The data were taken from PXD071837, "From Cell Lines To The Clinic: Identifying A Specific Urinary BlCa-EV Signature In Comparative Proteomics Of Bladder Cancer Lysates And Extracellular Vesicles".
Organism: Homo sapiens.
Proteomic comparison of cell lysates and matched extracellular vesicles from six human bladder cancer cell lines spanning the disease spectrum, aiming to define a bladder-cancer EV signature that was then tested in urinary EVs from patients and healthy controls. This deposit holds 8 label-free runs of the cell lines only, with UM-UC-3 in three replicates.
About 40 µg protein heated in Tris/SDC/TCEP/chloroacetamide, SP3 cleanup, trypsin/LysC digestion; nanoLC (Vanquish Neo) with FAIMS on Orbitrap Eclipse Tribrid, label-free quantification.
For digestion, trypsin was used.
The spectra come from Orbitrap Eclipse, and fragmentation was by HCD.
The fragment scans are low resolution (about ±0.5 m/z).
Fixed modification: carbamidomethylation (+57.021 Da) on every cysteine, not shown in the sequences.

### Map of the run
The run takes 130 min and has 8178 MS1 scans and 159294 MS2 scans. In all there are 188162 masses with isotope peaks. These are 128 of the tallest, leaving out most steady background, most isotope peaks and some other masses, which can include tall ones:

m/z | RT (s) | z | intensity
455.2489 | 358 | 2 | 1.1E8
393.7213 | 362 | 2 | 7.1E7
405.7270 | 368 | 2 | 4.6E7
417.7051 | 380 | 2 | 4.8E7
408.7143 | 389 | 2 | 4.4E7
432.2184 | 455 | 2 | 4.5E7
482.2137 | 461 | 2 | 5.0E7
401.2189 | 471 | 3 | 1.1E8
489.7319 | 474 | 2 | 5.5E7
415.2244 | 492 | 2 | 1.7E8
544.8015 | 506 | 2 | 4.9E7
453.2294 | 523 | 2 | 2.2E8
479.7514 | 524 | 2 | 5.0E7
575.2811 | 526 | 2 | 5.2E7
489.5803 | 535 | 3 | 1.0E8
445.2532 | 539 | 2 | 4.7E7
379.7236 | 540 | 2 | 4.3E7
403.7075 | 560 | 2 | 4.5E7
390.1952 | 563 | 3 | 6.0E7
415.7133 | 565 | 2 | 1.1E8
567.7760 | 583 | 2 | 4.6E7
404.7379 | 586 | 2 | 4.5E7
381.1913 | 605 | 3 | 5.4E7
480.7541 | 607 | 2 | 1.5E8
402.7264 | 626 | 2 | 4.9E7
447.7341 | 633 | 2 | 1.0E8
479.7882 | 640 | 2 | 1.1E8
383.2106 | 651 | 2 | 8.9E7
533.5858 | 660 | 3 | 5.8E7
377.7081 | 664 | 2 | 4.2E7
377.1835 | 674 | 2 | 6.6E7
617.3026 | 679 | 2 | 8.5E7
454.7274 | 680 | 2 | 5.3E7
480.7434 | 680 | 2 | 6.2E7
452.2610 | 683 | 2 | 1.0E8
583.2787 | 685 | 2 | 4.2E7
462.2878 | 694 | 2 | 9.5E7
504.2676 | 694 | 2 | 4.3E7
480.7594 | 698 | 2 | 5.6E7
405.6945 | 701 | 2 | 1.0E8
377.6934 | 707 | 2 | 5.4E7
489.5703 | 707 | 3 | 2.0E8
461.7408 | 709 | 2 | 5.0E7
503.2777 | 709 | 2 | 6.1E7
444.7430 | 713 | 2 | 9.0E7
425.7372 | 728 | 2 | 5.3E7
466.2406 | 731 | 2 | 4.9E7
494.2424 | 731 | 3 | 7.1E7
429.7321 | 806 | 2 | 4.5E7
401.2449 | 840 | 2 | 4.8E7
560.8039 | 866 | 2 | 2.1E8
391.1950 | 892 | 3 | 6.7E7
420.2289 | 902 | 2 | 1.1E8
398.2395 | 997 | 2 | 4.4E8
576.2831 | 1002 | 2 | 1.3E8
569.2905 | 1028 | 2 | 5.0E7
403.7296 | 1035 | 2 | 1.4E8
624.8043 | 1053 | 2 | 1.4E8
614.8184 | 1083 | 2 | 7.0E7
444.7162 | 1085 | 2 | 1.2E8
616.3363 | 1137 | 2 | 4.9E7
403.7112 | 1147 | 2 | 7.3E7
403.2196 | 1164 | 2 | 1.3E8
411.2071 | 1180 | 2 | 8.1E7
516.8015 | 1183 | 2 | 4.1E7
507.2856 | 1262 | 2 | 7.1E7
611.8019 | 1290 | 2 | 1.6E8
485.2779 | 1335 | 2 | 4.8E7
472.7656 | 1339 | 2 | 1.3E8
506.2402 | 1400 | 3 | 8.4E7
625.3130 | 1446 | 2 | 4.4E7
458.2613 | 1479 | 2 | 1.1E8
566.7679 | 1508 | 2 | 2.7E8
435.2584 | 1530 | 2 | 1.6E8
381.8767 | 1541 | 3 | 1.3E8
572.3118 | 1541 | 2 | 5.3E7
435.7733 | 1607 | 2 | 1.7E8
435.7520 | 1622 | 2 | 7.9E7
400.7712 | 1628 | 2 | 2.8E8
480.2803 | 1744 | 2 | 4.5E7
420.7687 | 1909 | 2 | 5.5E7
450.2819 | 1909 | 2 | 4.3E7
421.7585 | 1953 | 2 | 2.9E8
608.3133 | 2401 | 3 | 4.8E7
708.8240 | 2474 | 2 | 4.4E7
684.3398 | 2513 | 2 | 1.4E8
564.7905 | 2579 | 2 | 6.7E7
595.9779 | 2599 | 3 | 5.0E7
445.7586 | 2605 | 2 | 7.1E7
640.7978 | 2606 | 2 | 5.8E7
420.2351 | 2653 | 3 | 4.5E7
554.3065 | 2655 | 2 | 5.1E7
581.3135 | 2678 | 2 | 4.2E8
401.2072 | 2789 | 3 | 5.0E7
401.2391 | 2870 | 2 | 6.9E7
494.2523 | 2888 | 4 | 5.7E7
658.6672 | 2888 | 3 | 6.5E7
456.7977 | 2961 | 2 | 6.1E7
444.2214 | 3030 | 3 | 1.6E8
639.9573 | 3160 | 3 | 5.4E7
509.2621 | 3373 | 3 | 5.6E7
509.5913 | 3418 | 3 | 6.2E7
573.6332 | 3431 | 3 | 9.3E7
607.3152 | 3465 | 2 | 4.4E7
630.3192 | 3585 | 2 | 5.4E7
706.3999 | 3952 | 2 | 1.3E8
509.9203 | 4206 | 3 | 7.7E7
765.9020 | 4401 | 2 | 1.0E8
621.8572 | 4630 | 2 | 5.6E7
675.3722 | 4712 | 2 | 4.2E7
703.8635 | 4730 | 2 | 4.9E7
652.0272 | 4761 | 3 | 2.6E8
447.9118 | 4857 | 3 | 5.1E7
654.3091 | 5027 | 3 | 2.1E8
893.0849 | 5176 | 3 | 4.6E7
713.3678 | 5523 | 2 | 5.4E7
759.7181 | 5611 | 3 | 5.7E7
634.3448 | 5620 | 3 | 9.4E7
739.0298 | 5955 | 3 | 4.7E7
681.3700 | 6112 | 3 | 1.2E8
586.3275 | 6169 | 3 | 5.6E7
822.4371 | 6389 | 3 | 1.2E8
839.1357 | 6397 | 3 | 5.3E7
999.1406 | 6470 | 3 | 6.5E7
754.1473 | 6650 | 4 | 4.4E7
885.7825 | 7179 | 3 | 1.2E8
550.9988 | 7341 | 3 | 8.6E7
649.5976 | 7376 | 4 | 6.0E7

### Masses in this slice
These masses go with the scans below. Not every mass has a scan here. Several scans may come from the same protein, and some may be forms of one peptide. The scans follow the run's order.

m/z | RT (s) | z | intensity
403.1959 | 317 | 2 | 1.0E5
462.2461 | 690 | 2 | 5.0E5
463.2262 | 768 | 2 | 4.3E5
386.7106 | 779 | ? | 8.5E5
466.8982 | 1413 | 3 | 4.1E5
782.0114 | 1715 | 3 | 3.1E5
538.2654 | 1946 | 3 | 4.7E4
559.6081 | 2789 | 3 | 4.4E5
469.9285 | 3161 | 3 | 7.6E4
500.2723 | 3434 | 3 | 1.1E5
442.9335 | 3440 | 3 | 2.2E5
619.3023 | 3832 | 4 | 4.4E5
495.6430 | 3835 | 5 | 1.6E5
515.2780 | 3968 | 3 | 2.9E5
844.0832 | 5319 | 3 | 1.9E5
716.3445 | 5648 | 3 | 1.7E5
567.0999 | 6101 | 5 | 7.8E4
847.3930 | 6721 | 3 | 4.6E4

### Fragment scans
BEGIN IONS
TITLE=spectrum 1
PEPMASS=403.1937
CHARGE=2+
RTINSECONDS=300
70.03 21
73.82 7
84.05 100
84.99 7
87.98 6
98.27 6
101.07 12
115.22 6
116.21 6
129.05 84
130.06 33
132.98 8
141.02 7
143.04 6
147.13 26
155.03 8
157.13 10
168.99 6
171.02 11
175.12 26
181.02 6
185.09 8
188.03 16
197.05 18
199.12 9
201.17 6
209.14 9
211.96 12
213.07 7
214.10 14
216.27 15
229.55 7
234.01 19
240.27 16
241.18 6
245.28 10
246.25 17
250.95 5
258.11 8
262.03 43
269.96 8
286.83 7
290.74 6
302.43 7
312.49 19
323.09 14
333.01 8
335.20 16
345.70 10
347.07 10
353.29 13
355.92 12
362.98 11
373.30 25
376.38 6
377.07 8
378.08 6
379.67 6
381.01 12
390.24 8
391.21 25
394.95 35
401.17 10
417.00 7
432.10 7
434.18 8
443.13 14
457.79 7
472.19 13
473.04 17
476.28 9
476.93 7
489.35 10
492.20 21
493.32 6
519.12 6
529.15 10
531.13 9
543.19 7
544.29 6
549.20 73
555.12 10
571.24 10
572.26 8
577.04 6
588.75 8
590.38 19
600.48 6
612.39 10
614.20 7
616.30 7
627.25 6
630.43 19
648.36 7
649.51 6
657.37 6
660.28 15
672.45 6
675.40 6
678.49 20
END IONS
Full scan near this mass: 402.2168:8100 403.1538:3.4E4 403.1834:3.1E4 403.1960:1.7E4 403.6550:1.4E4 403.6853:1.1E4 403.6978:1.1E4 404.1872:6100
What it could be:
1) QSAQESR, probable
Source protein: Cyclic AMP-responsive element-binding protein 3-like protein 3 (CREB3L3, Q68CJ9)
Ion assignments: a1 (101.07), y1-H2O (157.13), y1 (175.12), a2 (188.03), b2-NH3 (199.12), b2 (216.27), y2 (262.03), y3 (391.21), y5 (590.38), b6-NH3 (614.20)

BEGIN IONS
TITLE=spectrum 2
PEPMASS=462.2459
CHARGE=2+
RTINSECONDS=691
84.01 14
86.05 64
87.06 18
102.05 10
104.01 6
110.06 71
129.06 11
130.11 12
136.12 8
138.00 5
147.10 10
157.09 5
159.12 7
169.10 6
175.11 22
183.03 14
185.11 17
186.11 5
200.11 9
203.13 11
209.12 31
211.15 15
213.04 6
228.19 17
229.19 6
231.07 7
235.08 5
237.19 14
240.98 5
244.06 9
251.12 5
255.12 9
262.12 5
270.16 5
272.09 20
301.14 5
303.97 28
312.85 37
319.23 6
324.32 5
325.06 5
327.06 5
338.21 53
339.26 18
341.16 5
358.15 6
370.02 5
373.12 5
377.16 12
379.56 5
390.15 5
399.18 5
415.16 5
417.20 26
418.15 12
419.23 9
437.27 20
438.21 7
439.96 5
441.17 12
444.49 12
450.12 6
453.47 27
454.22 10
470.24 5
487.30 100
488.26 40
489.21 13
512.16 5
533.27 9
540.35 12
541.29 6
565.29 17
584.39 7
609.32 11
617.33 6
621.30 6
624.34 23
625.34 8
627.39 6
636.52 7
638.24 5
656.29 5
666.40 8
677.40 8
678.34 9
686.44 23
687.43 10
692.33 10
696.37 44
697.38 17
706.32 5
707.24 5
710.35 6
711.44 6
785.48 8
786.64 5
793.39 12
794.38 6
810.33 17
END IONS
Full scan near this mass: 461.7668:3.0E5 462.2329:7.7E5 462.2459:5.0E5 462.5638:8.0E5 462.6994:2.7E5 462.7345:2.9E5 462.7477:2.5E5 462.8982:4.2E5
What it could be:
1) EPIPENPK, probable
Source protein: Fibronectin type III domain-containing protein 1 (FNDC1, Q4ZHG4)
Ion assignments: immonium L/I (86.05), a1 (102.05), y1-H2O (129.06), y1-NH3 (130.11), y1 (147.10), b2-H2O (209.12), y2 (244.06), y3-NH3 (341.16), y3 (358.15), b4 (437.27), b4 isotope (438.21), precursor-H2O++ (453.47), y4-NH3 (470.24), y4 (487.30), y4 isotope (488.26), y5 (584.39)

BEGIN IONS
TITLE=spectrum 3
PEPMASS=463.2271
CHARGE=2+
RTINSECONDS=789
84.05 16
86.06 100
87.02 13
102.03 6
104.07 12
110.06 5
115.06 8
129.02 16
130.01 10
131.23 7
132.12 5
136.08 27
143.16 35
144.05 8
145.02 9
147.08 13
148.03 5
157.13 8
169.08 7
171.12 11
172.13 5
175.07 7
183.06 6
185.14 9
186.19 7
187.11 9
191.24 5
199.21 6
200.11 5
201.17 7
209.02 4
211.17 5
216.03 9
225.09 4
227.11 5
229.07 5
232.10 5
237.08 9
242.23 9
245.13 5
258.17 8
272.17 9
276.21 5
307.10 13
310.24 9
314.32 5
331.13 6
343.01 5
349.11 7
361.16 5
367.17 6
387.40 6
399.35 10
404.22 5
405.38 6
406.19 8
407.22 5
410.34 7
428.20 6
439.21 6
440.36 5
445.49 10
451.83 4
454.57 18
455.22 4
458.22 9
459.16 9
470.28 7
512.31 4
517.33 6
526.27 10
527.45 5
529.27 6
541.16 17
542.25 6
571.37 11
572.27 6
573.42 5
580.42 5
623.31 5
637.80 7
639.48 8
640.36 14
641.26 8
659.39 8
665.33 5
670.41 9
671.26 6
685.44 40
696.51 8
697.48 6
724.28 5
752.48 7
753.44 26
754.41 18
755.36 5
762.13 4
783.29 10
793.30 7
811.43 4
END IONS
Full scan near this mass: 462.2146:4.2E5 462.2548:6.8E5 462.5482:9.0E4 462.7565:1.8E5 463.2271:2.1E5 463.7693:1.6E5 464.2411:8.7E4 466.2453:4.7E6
What it could be:
1) AALEAYCK, secure
Source protein: Anaphase-promoting complex subunit 2 (ANAPC2, Q9UJX6)
Ion assignments: immonium L/I (86.06), a2 (115.06), y1-H2O (129.02), immonium Y (136.08), b2 (143.16), y1 (147.08), y2 (307.10), b4-H2O (367.17), y3 (470.28), y4 (541.16), y4 isotope (542.25), y6 (783.29)

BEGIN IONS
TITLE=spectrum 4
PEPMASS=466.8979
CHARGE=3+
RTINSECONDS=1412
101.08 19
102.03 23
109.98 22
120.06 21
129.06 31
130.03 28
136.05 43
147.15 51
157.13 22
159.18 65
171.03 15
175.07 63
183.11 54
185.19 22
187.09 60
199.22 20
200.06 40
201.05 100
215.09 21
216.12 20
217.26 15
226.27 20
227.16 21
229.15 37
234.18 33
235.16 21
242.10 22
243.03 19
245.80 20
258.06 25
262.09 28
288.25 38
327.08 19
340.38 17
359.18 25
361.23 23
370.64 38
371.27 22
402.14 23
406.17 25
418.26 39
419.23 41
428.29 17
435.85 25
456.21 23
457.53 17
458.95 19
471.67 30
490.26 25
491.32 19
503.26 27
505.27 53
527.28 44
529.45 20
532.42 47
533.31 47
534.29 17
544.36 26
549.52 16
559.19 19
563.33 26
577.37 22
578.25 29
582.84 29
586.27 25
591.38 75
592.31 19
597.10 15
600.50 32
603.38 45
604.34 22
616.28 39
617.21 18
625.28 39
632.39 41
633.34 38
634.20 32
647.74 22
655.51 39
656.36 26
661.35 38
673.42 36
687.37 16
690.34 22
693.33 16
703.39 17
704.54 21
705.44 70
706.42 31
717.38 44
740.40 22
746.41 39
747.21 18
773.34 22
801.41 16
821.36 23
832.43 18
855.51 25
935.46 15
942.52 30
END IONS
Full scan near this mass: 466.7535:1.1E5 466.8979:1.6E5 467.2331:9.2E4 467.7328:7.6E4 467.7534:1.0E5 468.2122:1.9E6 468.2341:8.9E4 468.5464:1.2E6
What it could be:
1) AQEQSDHALMLR, secure
Source protein: GRIP and coiled-coil domain-containing protein 1 (GCC1, Q96CN9)
Ion assignments: immonium H (109.98), y1-H2O (157.13), y1 (175.07), b2 (200.06), y2 (288.25), y6++ (370.64), y3 (419.23), y7++ (428.29), y8++ (471.67), y4 (532.42), y10++ (600.50), y5 (603.38), y5 isotope (604.34), y6 (740.40), y7 (855.51), y8 (942.52)

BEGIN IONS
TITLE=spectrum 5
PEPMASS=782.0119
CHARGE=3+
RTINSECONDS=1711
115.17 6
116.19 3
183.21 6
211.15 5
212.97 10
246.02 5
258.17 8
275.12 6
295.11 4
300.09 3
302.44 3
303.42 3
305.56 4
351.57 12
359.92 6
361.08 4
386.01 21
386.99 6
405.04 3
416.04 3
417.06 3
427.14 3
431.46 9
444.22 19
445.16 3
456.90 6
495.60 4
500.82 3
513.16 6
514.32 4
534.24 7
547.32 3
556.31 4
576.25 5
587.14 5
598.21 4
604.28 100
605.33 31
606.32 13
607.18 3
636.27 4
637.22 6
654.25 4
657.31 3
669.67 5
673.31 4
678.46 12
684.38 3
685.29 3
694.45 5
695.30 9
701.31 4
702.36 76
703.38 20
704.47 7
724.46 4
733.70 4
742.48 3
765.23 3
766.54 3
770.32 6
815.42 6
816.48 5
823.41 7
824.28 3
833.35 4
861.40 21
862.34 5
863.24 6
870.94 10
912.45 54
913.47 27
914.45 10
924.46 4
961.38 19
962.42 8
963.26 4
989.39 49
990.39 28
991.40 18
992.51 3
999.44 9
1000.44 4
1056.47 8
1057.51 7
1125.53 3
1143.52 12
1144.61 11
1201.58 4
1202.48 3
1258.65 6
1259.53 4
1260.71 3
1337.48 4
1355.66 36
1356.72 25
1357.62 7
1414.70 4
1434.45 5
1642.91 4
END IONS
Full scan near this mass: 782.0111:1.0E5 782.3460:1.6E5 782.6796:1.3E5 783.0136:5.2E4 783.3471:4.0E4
What it could be:
1) RSEACPCQPDSGSPLPAEEEK, secure
Source protein: Protein scribble homolog (SCRIB, Q14160)
Ion assignments: y2-H2O (258.17), b6++ or y6++ (351.57), b7++ (431.46), b4 (444.22), b4 isotope (445.16), y4 (534.24), a5 (576.25), b5 (604.28), y5 (605.33), y5 isotope (606.32), y13++ (678.46), y6-NH3 (685.29), b6 (701.31), y6 (702.36), y6 isotope (703.38), y14++ (742.48), y7 (815.42), a7 (833.35), b7 or b16-H2O++ (861.40), y16++ (870.94), y8 (912.45), y8 isotope (913.47), a8 or b18-H2O++ (961.38), b8 (989.39), b8 isotope (990.39), y9 (999.44), y9 isotope (1000.44), y10 (1056.47), y11-H2O (1125.53), y11 (1143.52), b10 (1201.58), b10 isotope (1202.48), y12 (1258.65), y12 isotope (1259.53), y13 (1355.66), y13 isotope (1356.72)

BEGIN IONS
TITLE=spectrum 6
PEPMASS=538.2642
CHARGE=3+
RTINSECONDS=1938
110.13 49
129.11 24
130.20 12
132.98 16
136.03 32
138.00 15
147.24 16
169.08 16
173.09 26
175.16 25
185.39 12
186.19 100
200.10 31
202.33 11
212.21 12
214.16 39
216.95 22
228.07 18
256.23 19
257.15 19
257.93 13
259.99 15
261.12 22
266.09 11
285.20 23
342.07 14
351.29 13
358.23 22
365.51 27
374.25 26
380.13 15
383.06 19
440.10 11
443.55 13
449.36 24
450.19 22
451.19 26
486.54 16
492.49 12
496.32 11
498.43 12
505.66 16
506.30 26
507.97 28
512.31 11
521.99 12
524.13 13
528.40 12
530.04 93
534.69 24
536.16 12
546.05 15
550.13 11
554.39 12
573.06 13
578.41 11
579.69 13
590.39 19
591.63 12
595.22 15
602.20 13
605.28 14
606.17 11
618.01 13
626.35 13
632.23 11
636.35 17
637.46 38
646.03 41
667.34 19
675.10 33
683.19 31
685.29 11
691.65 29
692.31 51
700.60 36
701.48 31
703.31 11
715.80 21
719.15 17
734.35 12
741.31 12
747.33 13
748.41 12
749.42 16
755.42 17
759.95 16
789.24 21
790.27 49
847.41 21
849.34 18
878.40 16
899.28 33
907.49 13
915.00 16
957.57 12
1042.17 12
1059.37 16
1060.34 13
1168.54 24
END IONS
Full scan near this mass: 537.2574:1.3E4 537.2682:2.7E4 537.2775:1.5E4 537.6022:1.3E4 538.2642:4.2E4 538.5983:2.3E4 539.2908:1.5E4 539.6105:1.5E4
What it could be:
1) NVQLVCSEHGLDNK, secure
Source protein: ATPase family AAA domain-containing protein 5 (ATAD5, Q96QE3)
Ion assignments: immonium H (110.13), a2 (186.19), b2 (214.16), y2 (261.12), b3 (342.07), y9++ (530.04), y5 (546.05), y10++ (579.69), y11++ (636.35), y6 (683.19), y12++ (700.60), y8 (899.28), y9 (1059.37), y9 isotope (1060.34)

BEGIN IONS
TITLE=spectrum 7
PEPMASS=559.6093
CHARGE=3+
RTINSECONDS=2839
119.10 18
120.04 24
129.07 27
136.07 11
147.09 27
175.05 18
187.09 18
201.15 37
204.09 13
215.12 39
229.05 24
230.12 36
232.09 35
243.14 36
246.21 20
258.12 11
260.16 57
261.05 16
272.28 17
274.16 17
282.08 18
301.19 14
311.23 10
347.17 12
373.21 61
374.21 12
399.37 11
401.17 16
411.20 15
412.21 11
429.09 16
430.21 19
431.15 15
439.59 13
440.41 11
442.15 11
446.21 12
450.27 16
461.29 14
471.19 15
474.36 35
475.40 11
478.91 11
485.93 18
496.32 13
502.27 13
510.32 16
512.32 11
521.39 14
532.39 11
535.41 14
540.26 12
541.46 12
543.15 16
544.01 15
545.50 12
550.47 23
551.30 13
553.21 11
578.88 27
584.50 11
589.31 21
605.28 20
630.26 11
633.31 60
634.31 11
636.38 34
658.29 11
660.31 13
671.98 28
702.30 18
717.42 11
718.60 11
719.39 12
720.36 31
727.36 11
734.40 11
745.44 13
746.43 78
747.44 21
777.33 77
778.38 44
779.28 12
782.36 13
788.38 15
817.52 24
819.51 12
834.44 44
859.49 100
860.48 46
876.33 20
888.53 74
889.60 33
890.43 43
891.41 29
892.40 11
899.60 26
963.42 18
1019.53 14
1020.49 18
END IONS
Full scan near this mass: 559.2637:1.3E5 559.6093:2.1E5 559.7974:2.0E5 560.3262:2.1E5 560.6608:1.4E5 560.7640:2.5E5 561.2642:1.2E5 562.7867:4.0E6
What it could be: unknown

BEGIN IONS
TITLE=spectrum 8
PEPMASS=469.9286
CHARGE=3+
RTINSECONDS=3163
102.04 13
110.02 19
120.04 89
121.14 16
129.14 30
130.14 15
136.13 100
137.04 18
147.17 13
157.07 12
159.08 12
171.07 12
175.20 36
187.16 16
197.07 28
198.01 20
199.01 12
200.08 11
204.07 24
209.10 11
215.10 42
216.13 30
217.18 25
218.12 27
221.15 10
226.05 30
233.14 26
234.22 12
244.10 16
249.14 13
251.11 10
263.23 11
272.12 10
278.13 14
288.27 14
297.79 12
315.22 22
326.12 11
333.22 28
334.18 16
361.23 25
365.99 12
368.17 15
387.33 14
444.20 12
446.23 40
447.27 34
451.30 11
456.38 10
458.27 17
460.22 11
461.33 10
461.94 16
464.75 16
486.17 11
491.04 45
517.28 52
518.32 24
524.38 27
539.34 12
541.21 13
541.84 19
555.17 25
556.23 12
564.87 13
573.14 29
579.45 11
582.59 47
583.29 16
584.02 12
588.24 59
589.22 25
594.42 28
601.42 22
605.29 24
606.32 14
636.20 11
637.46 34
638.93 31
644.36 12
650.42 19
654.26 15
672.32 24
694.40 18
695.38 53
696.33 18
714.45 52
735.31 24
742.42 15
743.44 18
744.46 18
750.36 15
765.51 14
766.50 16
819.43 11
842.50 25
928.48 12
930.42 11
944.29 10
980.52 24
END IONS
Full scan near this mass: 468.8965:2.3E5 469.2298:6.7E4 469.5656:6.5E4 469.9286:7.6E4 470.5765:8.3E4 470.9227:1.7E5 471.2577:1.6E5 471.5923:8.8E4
What it could be:
1) NEAISQQLHVLR, secure
Source protein: Ectopic P granules protein 5 homolog (EPG5, Q9HCE0)
Ion assignments: immonium H (110.02), y1 (175.20), b2-H2O (226.05), b2 (244.10), y2 (288.27), b3 (315.22), y3 (387.33), y8++ (491.04), y4 (524.38), y10++ (582.59), y5 (637.46), y6 (765.51), y8 (980.52)

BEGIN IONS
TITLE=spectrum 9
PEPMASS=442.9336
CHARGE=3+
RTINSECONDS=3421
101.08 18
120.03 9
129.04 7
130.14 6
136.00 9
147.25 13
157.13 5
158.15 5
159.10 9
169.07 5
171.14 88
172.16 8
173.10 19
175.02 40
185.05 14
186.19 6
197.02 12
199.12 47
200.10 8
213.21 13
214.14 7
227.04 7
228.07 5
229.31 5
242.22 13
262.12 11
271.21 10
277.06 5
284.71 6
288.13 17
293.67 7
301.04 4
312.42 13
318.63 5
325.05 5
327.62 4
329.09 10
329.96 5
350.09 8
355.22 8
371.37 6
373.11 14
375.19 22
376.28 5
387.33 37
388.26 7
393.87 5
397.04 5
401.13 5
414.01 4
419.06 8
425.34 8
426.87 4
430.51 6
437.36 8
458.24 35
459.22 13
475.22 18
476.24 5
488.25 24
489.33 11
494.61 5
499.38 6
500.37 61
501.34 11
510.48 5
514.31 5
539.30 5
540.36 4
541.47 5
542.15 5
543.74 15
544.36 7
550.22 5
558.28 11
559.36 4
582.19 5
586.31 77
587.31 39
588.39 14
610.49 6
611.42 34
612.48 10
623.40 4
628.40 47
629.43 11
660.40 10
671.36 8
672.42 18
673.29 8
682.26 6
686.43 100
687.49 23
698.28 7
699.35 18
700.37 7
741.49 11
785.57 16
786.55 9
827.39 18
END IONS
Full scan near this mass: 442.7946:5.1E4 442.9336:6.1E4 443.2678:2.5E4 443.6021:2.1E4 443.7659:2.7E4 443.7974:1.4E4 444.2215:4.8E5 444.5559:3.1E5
What it could be:
1) RATEQLQIVLR, secure
Source protein: Importin-4 (IPO4, Q8TEX9)
Ion assignments: y1-H2O (157.13), y1 (175.02), y2-NH3 (271.21), y2 (288.13), b5++ (293.67), b3 (329.09), y6++ (371.37), y3 (387.33), y3 isotope (388.26), b4 (458.24), b4 isotope (459.22), y4 (500.37), y4 isotope (501.34), b5 (586.31), b5 isotope (587.31), y5 (628.40), y5 isotope (629.43), b6 (699.35), b6 isotope (700.37), y6 (741.49), b7 (827.39)

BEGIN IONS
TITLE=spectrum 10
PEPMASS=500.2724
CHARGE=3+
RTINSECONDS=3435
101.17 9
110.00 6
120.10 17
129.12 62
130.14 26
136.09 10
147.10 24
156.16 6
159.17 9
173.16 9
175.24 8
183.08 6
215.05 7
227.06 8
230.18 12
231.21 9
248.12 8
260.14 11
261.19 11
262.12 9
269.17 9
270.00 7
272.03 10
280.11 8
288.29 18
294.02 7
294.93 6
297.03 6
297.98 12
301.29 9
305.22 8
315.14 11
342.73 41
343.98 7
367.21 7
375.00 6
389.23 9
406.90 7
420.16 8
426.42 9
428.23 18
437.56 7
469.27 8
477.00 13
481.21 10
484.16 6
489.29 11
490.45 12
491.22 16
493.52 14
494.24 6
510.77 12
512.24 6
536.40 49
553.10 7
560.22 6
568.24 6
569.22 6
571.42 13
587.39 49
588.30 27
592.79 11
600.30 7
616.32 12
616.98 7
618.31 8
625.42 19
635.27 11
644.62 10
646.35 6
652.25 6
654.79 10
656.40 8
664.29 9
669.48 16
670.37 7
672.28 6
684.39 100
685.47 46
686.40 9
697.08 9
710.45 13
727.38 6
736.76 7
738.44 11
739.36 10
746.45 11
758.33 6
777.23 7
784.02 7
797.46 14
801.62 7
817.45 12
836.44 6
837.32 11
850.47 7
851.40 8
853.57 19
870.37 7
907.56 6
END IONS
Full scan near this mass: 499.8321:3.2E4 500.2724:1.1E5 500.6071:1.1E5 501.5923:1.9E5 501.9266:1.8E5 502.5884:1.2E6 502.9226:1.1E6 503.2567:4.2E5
What it could be:
1) QWLSATKPPLSDR, secure
Source protein: Ectopic P granules protein 5 homolog (EPG5, Q9HCE0)
Ion assignments: a1 (101.17), immonium W (159.17), y1 (175.24), b2 (315.14), y6++ (342.73), y7++ (406.90), b3 (428.23), y4 (490.45), y10++ (536.40), y5 (587.39), y11++ (592.79), y6 (684.39), y6 isotope (685.47)

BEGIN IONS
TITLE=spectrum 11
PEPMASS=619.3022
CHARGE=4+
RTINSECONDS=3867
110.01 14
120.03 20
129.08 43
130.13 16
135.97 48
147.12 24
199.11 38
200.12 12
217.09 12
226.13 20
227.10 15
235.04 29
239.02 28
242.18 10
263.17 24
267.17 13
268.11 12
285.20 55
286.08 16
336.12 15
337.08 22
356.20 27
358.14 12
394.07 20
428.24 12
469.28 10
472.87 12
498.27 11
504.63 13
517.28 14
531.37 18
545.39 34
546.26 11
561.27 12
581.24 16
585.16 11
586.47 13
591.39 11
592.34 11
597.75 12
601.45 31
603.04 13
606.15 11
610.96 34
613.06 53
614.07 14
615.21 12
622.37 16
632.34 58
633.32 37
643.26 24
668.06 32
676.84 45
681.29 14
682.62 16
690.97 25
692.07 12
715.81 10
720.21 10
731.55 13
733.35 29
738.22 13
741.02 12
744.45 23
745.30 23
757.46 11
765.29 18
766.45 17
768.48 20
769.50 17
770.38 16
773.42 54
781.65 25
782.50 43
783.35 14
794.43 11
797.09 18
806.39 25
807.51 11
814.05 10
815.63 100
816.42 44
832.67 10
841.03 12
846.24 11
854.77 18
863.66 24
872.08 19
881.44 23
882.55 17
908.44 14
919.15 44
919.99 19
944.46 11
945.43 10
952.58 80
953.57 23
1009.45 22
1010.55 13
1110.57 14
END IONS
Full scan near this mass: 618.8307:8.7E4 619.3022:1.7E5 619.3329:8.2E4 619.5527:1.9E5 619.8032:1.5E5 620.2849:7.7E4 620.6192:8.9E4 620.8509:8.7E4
What it could be:
1) ENGVTHPIDYHTTDYVDEIKK, probable
Source protein: Synaptic vesicle membrane protein VAT-1 homolog (VAT1, Q99536)
Ion assignments: immonium H (110.01), y1-H2O (129.08), immonium Y (135.97), y1 (147.12), b2-H2O (226.13), y4 (517.28), y15+++ (613.06), y5 (632.34), y6 (731.55), b13++ (733.35), y13++ (814.05), y15++ (919.15), y8 (1009.45), y8 isotope (1010.55), y9 (1110.57)

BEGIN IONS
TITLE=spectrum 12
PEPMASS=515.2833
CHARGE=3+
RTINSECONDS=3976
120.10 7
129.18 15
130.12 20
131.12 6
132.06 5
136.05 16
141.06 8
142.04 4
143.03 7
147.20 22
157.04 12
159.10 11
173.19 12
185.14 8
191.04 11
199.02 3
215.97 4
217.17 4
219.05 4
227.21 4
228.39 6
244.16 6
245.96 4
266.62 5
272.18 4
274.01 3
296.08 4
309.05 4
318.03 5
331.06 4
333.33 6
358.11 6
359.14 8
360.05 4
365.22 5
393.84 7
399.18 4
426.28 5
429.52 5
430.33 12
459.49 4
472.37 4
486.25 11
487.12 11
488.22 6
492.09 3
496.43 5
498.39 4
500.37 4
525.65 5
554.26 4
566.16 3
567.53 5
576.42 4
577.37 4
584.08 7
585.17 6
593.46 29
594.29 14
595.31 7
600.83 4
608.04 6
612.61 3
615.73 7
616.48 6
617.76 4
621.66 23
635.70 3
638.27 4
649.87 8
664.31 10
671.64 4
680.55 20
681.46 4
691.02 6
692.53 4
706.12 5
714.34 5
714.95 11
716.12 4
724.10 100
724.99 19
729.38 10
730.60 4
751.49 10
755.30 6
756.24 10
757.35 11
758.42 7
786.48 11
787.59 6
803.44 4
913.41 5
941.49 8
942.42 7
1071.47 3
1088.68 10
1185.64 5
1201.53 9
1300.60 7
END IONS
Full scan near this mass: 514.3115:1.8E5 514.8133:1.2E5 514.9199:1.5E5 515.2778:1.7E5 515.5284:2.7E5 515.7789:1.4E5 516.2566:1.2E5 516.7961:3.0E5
What it could be:
1) LLMICQNAGISVPK, probable
Ion assignments: y1-H2O (129.18), y1-NH3 (130.12), y1 (147.20), y2 (244.16), b3 (358.11), y4 (430.33), y9 (913.41), b11 (1201.53)

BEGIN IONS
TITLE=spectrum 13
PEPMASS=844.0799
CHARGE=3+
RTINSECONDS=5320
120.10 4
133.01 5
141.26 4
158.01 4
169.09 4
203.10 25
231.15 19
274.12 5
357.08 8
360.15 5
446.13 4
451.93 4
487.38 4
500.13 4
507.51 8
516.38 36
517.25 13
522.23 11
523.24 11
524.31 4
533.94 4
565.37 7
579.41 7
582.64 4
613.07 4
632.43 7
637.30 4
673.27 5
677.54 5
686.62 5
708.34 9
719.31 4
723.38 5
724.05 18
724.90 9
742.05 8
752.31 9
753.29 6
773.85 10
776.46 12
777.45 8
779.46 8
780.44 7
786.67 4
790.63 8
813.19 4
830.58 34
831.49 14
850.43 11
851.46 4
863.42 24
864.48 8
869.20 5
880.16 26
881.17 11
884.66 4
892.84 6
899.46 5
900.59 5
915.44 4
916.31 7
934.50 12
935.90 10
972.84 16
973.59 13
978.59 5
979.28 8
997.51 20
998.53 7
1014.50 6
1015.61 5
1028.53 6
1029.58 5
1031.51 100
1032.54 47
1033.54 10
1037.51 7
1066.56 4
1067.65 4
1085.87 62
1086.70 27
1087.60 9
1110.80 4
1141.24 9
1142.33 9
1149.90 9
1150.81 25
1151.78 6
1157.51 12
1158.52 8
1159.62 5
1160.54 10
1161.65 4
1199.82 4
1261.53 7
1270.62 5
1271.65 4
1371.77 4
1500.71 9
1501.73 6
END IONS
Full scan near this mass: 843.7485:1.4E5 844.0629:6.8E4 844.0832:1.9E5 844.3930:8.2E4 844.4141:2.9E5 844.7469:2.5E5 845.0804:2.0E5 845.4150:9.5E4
What it could be:
1) MVEPENAVTITPLRPEDDYSPR with an M+1 precursor, favoured
Source protein: Protein scribble homolog (SCRIB, Q14160), if the peptide is right
Ion assignments: a2 (203.10), b2 (231.15), b3 (360.15), y4 (522.23), y5 (637.30), y12++ (723.38), y6 (752.31), b14++ (776.46), y14++ (830.58), y7-H2O (863.42), y7-H2O isotope (864.48), y15++ (880.16), y16++ (915.44), y17++ (972.84), y8 (978.59), b10-H2O (1066.56), y19++ or b19++ (1085.87), y20-H2O++ (1141.24), y20++ (1149.90), y21++ (1199.82)

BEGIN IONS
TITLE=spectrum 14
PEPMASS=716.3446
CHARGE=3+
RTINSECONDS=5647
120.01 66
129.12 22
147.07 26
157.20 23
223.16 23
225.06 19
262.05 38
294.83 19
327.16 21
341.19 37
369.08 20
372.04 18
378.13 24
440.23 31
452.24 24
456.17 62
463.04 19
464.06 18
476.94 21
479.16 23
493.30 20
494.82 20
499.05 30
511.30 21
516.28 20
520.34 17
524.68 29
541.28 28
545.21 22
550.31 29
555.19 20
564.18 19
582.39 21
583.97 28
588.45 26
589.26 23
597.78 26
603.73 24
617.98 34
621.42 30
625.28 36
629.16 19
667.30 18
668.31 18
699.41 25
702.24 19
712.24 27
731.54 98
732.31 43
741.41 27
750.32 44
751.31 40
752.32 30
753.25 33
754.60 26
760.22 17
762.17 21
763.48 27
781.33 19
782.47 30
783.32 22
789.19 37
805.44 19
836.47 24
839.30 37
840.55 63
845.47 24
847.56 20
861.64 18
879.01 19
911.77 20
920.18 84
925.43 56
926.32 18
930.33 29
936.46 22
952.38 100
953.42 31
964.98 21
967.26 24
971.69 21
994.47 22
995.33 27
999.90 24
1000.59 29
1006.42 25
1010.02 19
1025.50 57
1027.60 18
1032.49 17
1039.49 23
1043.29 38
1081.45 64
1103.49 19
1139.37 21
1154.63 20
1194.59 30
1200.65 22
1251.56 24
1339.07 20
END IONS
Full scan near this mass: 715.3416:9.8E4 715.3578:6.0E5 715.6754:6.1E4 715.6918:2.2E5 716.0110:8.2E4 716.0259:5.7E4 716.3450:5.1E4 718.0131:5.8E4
What it could be:
1) FCNRYPN[Deamidated]IELSYEVVDK, uncertain
2) FCN[Deamidated]RYPNIELSYEVVDK, outside chance
3) FCNR[Deamidated]YPNIELSYEVVDK, outside chance
Source protein: U5 small nuclear ribonucleoprotein 200 kDa helicase (SNRNP200, O75643)
Ion assignments for the leading candidate: immonium F (120.01), y1 (147.07), y2 (262.05), b8-H2O++ (524.68), y9++ (541.28), y10++ (597.78), y6 (752.32), y7 (839.30), y15++ (920.18), y8 (952.38), y16++ (1000.59), y9 (1081.45), y10 (1194.59)

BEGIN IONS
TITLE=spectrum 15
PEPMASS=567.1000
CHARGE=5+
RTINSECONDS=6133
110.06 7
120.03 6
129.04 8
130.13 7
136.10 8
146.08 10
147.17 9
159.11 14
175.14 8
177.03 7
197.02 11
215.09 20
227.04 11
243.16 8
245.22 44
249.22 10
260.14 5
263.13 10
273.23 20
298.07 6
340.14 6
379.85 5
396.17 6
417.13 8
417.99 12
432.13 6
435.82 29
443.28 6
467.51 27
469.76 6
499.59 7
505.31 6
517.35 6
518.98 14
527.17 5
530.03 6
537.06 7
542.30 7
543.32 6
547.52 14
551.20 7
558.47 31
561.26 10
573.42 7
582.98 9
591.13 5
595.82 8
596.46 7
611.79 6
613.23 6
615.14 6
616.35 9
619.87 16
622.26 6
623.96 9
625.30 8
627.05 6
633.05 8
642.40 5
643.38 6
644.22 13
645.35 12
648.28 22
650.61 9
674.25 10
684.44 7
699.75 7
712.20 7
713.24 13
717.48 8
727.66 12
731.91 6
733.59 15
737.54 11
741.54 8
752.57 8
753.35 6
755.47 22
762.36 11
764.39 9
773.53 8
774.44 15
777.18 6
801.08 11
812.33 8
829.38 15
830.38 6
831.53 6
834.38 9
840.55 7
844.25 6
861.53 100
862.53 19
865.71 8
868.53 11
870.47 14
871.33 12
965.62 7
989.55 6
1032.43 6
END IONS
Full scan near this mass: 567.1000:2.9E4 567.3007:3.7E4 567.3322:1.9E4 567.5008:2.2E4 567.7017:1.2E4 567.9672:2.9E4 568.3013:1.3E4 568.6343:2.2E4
What it could be:
1) ELPPISPEHSSEEVHQAVLNLHGIAK, probable
Source protein: DIS3-like exonuclease 2 (DIS3L2, Q8IYB7)
Ion assignments: immonium H (110.06), a2 (215.09), b2 (243.16), y5++ (263.13), b3 (340.14), y13+++ (467.51), y7 (752.57), y15++ (829.38)

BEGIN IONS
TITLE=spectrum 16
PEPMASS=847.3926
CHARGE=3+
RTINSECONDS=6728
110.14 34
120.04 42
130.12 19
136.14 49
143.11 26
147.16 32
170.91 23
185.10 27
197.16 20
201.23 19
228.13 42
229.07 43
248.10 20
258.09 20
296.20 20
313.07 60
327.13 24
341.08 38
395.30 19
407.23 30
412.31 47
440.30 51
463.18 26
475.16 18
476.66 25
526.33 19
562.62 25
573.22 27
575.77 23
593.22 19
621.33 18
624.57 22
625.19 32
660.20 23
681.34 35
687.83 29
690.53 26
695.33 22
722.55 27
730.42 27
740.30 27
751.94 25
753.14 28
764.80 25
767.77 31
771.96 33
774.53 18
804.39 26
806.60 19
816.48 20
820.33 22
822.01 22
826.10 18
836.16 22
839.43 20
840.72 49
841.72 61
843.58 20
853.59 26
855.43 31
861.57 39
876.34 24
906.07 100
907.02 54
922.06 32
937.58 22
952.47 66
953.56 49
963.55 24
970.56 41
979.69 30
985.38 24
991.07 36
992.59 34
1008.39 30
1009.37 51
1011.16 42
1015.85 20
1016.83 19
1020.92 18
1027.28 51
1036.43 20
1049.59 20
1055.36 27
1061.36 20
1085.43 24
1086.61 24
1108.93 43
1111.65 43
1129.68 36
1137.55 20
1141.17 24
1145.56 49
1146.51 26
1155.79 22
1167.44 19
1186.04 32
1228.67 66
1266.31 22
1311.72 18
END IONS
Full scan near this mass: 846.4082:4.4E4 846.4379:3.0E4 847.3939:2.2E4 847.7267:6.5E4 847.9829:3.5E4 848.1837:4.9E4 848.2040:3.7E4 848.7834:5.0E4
What it could be:
1) NYRGDVDMSEVEHFMPILMEK, secure
Source protein: AP-1 complex subunit mu-1 (AP1M1, Q9BXS5)
Ion assignments: immonium H (110.14), immonium F (120.04), y1-NH3 (130.12), immonium Y (136.14), y1 (147.16), y2-H2O (258.09), y3 (407.23), y11++ (687.83), y6 (730.42), y12++ (751.94), b7 (820.33), b14++ (840.72), precursor-H2O+++ (841.72), y7 (861.57), b15++ (906.07), y8 (1008.39), b17++ (1011.16), y9 (1145.56), y9 isotope (1146.51), b10 (1167.44)

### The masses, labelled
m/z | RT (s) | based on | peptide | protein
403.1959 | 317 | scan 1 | QSAQESR | CREB3L3
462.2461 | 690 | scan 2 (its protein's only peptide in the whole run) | EPIPENPK | FNDC1 (rests on one peptide)
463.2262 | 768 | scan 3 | AALEAYCK | ANAPC2
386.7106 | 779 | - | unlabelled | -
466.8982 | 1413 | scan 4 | AQEQSDHALMLR | GCC1
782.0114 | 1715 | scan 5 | RSEACPCQPDSGSPLPAEEEK | SCRIB
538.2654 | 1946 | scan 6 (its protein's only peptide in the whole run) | NVQLVCSEHGLDNK | ATAD5 (rests on one peptide)
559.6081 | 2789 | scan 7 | unlabelled | -
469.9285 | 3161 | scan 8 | NEAISQQLHVLR | EPG5
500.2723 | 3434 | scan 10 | QWLSATKPPLSDR | EPG5
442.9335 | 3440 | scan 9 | RATEQLQIVLR | IPO4
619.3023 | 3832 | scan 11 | ENGVTHPIDYHTTDYVDEIKK | VAT1
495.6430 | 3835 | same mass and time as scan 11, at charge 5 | ENGVTHPIDYHTTDYVDEIKK | VAT1
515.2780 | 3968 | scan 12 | LLMICQNAGISVPK | -
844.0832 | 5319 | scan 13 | MVEPENAVTITPLRPEDDYSPR with an M+1 precursor (uncertain) | SCRIB, if the peptide is right
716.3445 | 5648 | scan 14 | FCNRYPN[Deamidated]IELSYEVVDK (site uncertain) | SNRNP200
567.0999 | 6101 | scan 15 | ELPPISPEHSSEEVHQAVLNLHGIAK | DIS3L2
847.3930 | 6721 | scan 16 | NYRGDVDMSEVEHFMPILMEK | AP1M1

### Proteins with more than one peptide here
- Scans 8 and 10: 2 peptides of Ectopic P granules protein 5 homolog (EPG5, Q9HCE0). These scans cover residues 1610-1621 and 1773-1785 of its 2579 residues.